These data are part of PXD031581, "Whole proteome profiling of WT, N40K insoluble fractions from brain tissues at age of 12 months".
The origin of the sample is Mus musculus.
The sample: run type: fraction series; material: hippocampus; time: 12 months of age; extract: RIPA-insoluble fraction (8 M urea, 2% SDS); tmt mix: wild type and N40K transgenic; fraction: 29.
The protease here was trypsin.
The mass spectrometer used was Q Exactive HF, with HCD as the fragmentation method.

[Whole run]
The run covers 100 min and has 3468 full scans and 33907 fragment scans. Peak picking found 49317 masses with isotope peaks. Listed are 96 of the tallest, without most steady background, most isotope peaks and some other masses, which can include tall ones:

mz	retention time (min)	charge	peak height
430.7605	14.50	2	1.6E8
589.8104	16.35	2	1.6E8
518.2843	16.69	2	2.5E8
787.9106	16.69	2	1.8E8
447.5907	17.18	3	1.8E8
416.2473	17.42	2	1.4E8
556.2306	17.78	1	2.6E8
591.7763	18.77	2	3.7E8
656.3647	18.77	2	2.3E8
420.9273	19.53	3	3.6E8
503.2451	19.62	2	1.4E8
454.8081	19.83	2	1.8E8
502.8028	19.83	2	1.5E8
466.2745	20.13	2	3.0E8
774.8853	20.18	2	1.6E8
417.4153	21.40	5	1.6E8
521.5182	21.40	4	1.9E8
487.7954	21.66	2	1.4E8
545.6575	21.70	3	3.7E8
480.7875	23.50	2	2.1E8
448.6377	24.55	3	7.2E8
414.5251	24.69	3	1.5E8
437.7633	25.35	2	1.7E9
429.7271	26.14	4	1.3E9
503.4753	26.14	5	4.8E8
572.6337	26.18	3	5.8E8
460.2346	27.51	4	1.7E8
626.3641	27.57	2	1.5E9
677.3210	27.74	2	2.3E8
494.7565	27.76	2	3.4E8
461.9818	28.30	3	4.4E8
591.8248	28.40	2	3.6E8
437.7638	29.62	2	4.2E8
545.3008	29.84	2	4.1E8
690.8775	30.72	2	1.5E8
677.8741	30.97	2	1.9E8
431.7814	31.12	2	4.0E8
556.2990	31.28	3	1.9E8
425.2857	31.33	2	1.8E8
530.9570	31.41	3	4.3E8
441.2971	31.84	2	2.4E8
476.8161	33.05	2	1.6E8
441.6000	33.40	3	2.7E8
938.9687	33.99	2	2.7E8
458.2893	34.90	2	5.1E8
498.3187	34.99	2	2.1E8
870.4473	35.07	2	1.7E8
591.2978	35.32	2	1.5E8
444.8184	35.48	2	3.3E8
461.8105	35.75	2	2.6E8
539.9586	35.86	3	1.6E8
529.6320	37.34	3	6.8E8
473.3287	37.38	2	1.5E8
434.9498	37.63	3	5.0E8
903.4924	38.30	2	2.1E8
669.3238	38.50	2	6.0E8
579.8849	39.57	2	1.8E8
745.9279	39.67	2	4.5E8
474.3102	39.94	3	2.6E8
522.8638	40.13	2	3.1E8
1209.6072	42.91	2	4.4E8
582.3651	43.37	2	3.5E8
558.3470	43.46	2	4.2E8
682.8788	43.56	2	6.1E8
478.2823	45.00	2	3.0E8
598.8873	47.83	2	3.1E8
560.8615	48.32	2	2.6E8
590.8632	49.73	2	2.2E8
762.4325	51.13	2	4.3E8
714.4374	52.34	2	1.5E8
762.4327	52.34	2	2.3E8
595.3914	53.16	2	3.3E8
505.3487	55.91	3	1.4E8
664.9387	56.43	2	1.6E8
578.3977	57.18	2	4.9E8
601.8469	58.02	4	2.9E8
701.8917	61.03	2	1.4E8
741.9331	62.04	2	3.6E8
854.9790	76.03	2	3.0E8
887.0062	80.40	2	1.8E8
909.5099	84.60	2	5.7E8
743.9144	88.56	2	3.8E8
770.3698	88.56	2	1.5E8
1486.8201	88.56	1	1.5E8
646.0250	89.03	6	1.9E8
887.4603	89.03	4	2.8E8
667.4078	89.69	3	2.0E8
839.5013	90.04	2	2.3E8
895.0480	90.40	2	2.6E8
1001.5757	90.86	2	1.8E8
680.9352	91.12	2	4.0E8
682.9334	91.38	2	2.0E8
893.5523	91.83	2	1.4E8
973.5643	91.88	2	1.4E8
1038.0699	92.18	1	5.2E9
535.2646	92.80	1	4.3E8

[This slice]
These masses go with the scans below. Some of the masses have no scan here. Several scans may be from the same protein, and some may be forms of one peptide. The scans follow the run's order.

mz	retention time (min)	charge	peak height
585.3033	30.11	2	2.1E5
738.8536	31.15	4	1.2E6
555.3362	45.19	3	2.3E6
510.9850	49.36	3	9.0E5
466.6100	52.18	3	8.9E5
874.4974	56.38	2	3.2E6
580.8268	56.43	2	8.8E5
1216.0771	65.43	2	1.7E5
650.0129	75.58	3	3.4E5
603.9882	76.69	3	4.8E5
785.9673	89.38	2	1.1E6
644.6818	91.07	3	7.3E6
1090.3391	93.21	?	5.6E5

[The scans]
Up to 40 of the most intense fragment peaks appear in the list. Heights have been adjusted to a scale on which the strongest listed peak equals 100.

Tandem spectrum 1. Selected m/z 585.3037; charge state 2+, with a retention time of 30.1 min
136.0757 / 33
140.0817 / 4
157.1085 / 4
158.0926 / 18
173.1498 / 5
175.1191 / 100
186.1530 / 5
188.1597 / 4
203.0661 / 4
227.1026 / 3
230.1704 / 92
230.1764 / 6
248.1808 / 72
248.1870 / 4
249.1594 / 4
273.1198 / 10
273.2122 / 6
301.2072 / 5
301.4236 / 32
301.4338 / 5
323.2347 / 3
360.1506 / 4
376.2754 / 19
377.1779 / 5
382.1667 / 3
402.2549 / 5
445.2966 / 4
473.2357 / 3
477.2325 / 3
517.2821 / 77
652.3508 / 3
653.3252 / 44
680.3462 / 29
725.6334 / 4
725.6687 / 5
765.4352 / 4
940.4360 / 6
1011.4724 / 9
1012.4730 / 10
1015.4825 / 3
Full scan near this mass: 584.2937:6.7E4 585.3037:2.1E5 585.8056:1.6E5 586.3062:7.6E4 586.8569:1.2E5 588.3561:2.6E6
Proposed peptide: (tmt)-ATDYLSDR
Confidence in the match: 0.99
Matched peaks: [(136.0757, "imm(Y)"), (157.1085, "y1-18"), (158.0926, "y1-17"), (175.1191, "y1"), (203.0661, "internal SD"), (230.1704, "tag ion"), (273.1198, "y2-17"), (273.2122, "a1"), (301.2072, "b1"), (360.1506, "y3-17"), (377.1779, "y3"), (402.2549, "b2"), (473.2357, "y4-17"), (517.2821, "b3"), (652.3508, "a4"), (653.3252, "y5"), (680.3462, "b4")]

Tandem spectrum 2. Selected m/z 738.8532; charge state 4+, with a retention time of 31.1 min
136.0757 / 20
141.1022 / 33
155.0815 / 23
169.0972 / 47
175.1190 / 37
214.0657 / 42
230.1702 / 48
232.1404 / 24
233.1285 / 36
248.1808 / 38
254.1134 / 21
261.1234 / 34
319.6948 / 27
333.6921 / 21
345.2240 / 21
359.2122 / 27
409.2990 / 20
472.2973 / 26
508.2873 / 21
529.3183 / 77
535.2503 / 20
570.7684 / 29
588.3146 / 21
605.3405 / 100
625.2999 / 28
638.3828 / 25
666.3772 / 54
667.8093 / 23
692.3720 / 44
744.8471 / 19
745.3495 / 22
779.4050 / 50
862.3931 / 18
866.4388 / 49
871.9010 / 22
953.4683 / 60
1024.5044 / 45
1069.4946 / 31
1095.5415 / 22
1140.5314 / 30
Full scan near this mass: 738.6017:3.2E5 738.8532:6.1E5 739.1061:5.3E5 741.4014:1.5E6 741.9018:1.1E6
Proposed peptide: (tmt)-ELGHC(cam)GGEAHGPGPSSPAASSSSPYLGR selected as M+1
Confidence in the match: 0.99
Matched peaks: [(136.0757, "imm(Y)"), (141.1022, "internal PA-28"), (155.0815, "internal GP"), (169.0972, "internal PA"), (175.1190, "y1"), (230.1702, "tag ion"), (232.1404, "y2"), (233.1285, "internal PY-28"), (261.1234, "internal PY"), (333.6921, "b4^2"), (345.2240, "y3"), (359.2122, "b1"), (472.2973, "b2"), (508.2873, "y4"), (529.3183, "b3"), (535.2503, "b8^2"), (570.7684, "b9^2"), (588.3146, "y5-17"), (605.3405, "y5"), (638.3828, "a4"), (666.3772, "b4"), (667.8093, "b11^2"), (692.3720, "y6"), (744.8471, "b13^2"), (745.3495, "b13^2 iso1"), (779.4050, "y7"), (866.4388, "y8"), (953.4683, "y9"), (1024.5044, "y10"), (1069.4946, "b8"), (1095.5415, "y11"), (1140.5314, "b9")]

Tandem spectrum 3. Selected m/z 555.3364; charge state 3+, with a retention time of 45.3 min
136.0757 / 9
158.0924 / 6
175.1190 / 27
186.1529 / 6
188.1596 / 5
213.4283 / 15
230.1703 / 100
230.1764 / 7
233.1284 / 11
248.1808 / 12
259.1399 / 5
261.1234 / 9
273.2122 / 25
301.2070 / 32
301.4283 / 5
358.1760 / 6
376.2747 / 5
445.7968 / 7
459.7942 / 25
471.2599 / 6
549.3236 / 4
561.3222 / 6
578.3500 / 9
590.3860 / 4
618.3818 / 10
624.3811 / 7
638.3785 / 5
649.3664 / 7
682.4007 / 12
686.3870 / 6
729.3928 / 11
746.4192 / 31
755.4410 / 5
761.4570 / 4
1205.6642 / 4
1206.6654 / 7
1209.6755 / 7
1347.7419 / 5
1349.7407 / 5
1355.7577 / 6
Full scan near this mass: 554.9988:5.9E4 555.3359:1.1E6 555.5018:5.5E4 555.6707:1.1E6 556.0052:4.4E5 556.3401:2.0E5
Proposed peptide: (tmt)-APYK(tmt)PPYLTR
Confidence in the match: 0.99
Matched peaks: [(136.0757, "imm(Y)"), (158.0924, "y1-17"), (175.1190, "y1"), (230.1703, "tag ion"), (233.1284, "internal PY-28"), (259.1399, "y2-17"), (261.1234, "internal PY"), (273.2122, "a1"), (301.2070, "b1"), (358.1760, "internal PPY"), (459.7942, "b4^2"), (471.2599, "internal PPYL"), (561.3222, "b3"), (618.3818, "internal PYK(tmt)"), (638.3785, "b7^2"), (649.3664, "y5"), (682.4007, "y9^2"), (729.3928, "y6-17"), (746.4192, "y6")]

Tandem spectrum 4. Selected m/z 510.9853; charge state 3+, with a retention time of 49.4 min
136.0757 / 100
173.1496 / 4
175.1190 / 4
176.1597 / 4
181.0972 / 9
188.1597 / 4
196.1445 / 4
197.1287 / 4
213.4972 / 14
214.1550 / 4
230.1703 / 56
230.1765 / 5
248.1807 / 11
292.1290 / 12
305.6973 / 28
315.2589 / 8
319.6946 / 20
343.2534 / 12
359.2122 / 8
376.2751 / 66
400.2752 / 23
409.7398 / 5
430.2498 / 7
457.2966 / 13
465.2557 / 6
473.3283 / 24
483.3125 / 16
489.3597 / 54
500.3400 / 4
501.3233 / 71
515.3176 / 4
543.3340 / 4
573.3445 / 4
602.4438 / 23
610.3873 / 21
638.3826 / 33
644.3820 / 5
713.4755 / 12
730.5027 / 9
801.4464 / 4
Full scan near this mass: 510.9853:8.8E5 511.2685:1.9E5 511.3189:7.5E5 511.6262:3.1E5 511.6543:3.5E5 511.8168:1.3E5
Proposed peptide: (tmt)-LGTHYQIIK(tmt)
Confidence in the match: 0.99
Matched peaks: [(136.0757, "imm(Y)"), (230.1703, "tag ion"), (292.1290, "internal YQ"), (315.2589, "a1"), (319.6946, "b4^2"), (343.2534, "b1"), (376.2751, "y1"), (400.2752, "b2"), (465.2557, "b6^2"), (473.3283, "a3"), (483.3125, "b3-18"), (489.3597, "y2"), (501.3233, "b3"), (602.4438, "y3"), (610.3873, "a4"), (638.3826, "b4"), (713.4755, "y4-17"), (730.5027, "y4"), (801.4464, "b5")]

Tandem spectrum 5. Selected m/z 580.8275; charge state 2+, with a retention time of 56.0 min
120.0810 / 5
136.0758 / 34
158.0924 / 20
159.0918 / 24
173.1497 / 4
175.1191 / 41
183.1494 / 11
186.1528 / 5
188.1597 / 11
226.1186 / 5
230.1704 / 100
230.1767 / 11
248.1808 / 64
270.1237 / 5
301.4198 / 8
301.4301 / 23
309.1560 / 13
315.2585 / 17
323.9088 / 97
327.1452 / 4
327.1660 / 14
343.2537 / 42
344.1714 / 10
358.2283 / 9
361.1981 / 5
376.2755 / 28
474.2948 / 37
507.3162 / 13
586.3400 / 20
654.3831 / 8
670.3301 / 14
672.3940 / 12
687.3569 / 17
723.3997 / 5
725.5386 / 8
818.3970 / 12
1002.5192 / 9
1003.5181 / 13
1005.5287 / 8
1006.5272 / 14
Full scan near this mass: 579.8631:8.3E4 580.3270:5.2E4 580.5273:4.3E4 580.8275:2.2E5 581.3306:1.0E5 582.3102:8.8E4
Proposed peptide: (tmt)-LMPTQWR
Confidence in the match: 0.99
Matched peaks: [(158.0924, "y1-17"), (159.0918, "imm(W)"), (175.1191, "y1"), (230.1704, "tag ion"), (309.1560, "internal PTQ-18"), (315.2585, "a1"), (327.1660, "internal PTQ"), (343.2537, "b1"), (344.1714, "y2-17"), (361.1981, "y2"), (474.2948, "b2"), (654.3831, "b4-18"), (670.3301, "y5-17"), (672.3940, "b4"), (687.3569, "y5"), (818.3970, "y6")]

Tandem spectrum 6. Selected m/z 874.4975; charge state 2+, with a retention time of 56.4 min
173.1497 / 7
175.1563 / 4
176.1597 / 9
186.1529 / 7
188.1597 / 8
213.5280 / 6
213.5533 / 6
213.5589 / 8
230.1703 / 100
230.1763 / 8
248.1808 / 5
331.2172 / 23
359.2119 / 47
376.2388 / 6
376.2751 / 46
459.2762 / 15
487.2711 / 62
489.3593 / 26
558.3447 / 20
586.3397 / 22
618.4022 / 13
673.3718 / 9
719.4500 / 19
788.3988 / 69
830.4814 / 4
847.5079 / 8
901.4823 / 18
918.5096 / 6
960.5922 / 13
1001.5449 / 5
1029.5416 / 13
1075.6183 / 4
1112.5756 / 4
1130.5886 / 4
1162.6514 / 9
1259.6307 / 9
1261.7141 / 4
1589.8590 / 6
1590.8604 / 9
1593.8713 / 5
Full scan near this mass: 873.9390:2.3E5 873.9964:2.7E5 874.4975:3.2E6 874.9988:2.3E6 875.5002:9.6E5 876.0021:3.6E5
Proposed peptide: (tmt)-EQVSDLQTELK(tmt)
Confidence in the match: 0.99
Matched peaks: [(230.1703, "tag ion"), (331.2172, "a1"), (359.2119, "b1"), (376.2751, "y1"), (459.2762, "a2"), (487.2711, "b2"), (489.3593, "y2"), (558.3447, "a3"), (586.3397, "b3"), (618.4022, "y3"), (673.3718, "b4"), (719.4500, "y4"), (788.3988, "b5"), (830.4814, "y5-17"), (847.5079, "y5"), (901.4823, "b6"), (960.5922, "y6"), (1001.5449, "a7"), (1029.5416, "b7"), (1075.6183, "y7"), (1112.5756, "b8-18"), (1130.5886, "b8"), (1162.6514, "y8"), (1259.6307, "b9"), (1261.7141, "y9")]

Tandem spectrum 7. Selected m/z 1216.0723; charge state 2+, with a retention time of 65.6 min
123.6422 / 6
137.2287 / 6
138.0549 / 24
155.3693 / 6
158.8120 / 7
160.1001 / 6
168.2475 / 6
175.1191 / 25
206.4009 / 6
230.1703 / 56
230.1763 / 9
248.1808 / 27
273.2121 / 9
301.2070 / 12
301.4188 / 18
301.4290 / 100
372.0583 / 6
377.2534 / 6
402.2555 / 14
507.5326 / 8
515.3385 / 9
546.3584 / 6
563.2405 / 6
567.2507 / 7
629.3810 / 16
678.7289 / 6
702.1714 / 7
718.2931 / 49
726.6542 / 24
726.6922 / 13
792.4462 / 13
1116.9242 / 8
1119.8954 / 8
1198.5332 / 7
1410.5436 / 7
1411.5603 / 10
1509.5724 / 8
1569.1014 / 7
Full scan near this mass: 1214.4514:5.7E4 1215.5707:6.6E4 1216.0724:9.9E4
Proposed peptide: (tmt)-ATLNYLNGDYEVEPGC(cam)GGDR selected as M+2
Confidence in the match: 0.85
Matched peaks: [(175.1191, "y1"), (230.1703, "tag ion"), (273.2121, "a1"), (301.2070, "b1"), (402.2555, "b2"), (515.3385, "b3"), (629.3810, "b4"), (718.2931, "y7"), (792.4462, "b5")]

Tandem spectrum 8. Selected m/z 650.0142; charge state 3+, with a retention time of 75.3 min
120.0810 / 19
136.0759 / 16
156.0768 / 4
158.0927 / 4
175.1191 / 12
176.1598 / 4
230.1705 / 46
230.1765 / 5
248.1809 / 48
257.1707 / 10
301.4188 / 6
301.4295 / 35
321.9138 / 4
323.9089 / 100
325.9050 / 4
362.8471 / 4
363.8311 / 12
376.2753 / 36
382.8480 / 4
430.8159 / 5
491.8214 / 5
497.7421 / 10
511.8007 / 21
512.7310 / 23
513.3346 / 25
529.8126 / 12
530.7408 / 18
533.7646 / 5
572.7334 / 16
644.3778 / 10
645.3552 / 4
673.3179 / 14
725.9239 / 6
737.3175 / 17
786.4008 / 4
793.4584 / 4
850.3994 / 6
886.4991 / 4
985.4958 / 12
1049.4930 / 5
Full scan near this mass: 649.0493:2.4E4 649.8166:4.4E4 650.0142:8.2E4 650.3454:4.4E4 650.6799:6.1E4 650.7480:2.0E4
Proposed peptide: (tmt)-M(ox)AC(cam)EIAAGLAAMHK(tmt)
Confidence in the match: 0.99
Matched peaks: [(230.1705, "tag ion"), (257.1707, "y2^2"), (376.2753, "y1"), (513.3346, "y2"), (644.3778, "y3"), (673.3179, "b4-64"), (737.3175, "b4"), (786.4008, "b5-64"), (850.3994, "b5"), (985.4958, "b8-64"), (1049.4930, "b8")]

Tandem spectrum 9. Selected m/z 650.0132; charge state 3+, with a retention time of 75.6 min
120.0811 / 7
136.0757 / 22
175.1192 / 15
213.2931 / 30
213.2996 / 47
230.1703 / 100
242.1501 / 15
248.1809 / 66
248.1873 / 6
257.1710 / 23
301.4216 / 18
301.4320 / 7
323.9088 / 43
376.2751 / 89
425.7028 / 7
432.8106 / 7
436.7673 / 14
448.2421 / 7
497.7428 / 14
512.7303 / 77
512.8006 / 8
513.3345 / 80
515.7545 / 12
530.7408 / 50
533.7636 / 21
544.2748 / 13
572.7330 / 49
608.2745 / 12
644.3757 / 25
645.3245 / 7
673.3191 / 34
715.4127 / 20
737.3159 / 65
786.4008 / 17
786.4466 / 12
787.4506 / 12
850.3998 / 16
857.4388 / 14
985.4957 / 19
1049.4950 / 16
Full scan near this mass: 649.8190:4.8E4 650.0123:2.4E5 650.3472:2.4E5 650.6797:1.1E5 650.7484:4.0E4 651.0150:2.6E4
Same precursor as scan 8 and at about the same time. Shared peaks include that scan's b4, b5, b8, y1, y2, y2^2 and y3.
Proposed peptide: (tmt)-M(ox)AC(cam)EIAAGLAAMHK(tmt)
Confidence in the match: 0.99
Matched peaks: [(230.1703, "tag ion"), (242.1501, "internal AGL"), (257.1710, "y2^2"), (376.2751, "y1"), (448.2421, "b2"), (513.3345, "y2"), (544.2748, "b3-64"), (608.2745, "b3"), (644.3757, "y3"), (673.3191, "b4-64"), (715.4127, "y4"), (737.3159, "b4"), (786.4008, "b5-64"), (786.4466, "y5"), (787.4506, "y5 iso1"), (850.3998, "b5"), (857.4388, "b6-64"), (985.4957, "b8-64"), (1049.4950, "b8")]

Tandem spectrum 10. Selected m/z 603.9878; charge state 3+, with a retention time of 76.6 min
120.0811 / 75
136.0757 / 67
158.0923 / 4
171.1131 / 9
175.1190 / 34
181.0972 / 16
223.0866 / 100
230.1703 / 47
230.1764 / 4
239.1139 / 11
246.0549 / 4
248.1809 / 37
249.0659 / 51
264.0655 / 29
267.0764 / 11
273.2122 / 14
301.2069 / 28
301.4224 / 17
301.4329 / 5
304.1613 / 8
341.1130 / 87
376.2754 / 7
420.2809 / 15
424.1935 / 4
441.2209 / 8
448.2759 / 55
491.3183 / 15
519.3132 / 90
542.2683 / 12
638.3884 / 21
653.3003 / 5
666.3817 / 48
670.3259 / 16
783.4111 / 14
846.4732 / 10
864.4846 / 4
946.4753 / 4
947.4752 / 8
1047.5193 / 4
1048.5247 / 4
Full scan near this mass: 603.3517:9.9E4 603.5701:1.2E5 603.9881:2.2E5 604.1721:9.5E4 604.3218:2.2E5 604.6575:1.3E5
Proposed peptide: (tmt)-AFAFPTYLQTHER
Confidence in the match: 0.99
Matched peaks: [(120.0811, "imm(F)"), (136.0757, "imm(Y)"), (158.0923, "y1-17"), (175.1190, "y1"), (230.1703, "tag ion"), (239.1139, "internal TH"), (273.2122, "a1"), (301.2069, "b1"), (304.1613, "y2"), (420.2809, "a2"), (424.1935, "y3-17"), (441.2209, "y3"), (448.2759, "b2"), (491.3183, "a3"), (519.3132, "b3"), (542.2683, "y4"), (638.3884, "a4"), (653.3003, "y5-17"), (666.3817, "b4"), (670.3259, "y5"), (783.4111, "y6"), (846.4732, "b6-18"), (864.4846, "b6"), (946.4753, "y7"), (1047.5193, "y8"), (1048.5247, "y8 iso1")]

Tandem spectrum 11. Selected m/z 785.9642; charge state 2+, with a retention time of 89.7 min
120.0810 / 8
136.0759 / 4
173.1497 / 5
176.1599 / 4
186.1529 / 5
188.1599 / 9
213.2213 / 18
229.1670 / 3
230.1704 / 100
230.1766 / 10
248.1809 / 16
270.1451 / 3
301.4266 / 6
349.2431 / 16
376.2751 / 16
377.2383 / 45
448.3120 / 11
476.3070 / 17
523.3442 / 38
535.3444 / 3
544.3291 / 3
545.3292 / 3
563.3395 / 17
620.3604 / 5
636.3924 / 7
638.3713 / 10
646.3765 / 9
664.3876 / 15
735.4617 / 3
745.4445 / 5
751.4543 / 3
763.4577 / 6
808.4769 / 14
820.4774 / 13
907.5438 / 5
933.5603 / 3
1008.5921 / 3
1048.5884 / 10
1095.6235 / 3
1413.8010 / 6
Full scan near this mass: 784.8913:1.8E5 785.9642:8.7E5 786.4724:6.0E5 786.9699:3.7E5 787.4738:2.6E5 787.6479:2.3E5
Proposed peptide: (tmt)-FVSTVGIDFK(tmt)
Confidence in the match: 0.99
Matched peaks: [(120.0810, "imm(F)"), (230.1704, "tag ion"), (349.2431, "a1"), (376.2751, "y1"), (377.2383, "b1"), (448.3120, "a2"), (476.3070, "b2"), (523.3442, "y2"), (535.3444, "a3"), (545.3292, "b3-18"), (563.3395, "b3"), (620.3604, "y3-18"), (636.3924, "a4"), (638.3713, "y3"), (646.3765, "b4-18"), (664.3876, "b4"), (735.4617, "a5"), (745.4445, "b5-18"), (751.4543, "y4"), (763.4577, "b5"), (808.4769, "y5"), (820.4774, "b6"), (907.5438, "y6"), (933.5603, "b7"), (1008.5921, "y7"), (1048.5884, "b8"), (1095.6235, "y8")]

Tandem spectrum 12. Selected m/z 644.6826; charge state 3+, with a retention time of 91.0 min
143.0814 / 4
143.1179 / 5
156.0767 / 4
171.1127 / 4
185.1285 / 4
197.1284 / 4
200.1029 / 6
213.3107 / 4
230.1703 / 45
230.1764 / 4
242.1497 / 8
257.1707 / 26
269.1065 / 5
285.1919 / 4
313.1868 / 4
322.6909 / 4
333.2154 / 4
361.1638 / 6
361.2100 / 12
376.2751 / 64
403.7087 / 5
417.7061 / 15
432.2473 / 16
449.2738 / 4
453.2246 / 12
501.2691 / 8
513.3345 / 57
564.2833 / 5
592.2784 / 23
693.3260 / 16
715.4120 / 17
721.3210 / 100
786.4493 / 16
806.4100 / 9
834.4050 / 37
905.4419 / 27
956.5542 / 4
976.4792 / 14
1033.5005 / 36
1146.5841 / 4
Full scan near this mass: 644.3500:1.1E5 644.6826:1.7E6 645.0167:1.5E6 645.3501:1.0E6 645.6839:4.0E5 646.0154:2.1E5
Against scan 9, this peptide measures about 15.99 Da lighter. Recurring here: scan 9's y1, y2, y2^2, y4 and y5. Shifted by that mass: that scan's b2 to 432.2473, b3 to 592.2784, b4 to 721.3210, b5 to 834.4050, b8 to 1033.5005.
Proposed peptide: (tmt)-MAC(cam)EIAAGLAAMHK(tmt)
Confidence in the match: 0.99
Matched peaks: [(143.0814, "internal AA"), (143.1179, "internal GL-28"), (171.1127, "internal GL"), (185.1285, "internal IA"), (200.1029, "internal AAG"), (230.1703, "tag ion"), (242.1497, "internal AGL"), (257.1707, "y2^2"), (269.1065, "internal MH"), (313.1868, "internal IAAG"), (322.6909, "y3^2"), (333.2154, "a1"), (361.2100, "b1"), (376.2751, "y1"), (432.2473, "b2"), (513.3345, "y2"), (564.2833, "a3"), (592.2784, "b3"), (693.3260, "a4"), (715.4120, "y4"), (721.3210, "b4"), (786.4493, "y5"), (806.4100, "a5"), (834.4050, "b5"), (905.4419, "b6"), (956.5542, "y7"), (976.4792, "b7"), (1033.5005, "b8"), (1146.5841, "b9")]

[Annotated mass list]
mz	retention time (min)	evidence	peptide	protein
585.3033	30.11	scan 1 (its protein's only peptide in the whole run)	(tmt)-ATDYLSDR	Gdpgp1 (rests on one peptide)
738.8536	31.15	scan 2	(tmt)-ELGHC(cam)GGEAHGPGPSSPAASSSSPYLGR selected as M+1	Lmtk2
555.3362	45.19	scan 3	(tmt)-APYK(tmt)PPYLTR	Pcdh10
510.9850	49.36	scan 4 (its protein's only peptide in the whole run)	(tmt)-LGTHYQIIK(tmt)	Poglut1 (rests on one peptide)
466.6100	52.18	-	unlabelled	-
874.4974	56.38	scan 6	(tmt)-EQVSDLQTELK(tmt)	Lmtk2
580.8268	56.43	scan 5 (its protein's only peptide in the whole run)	(tmt)-LMPTQWR	Cdc5l (rests on one peptide)
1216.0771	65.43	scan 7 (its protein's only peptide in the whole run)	(tmt)-ATLNYLNGDYEVEPGC(cam)GGDR selected as M+2	Adcy5 (rests on one peptide)
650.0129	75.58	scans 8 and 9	(tmt)-M(ox)AC(cam)EIAAGLAAMHK(tmt)	Lmtk2
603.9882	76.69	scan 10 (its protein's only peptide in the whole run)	(tmt)-AFAFPTYLQTHER	Zfp871 (rests on one peptide)
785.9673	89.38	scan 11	(tmt)-FVSTVGIDFK(tmt)	Rab3d (or a close relative)
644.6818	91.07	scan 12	(tmt)-MAC(cam)EIAAGLAAMHK(tmt)	Lmtk2
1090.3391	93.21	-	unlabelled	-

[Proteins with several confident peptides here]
- Scans 2, 6, 8, 9 and 12: 3 peptides of Serine/threonine-protein kinase LMTK2 (Lmtk2, Q3TYD6). These scans cover residues 244-257, 721-731 and 1344-1371 of its 1471 residues.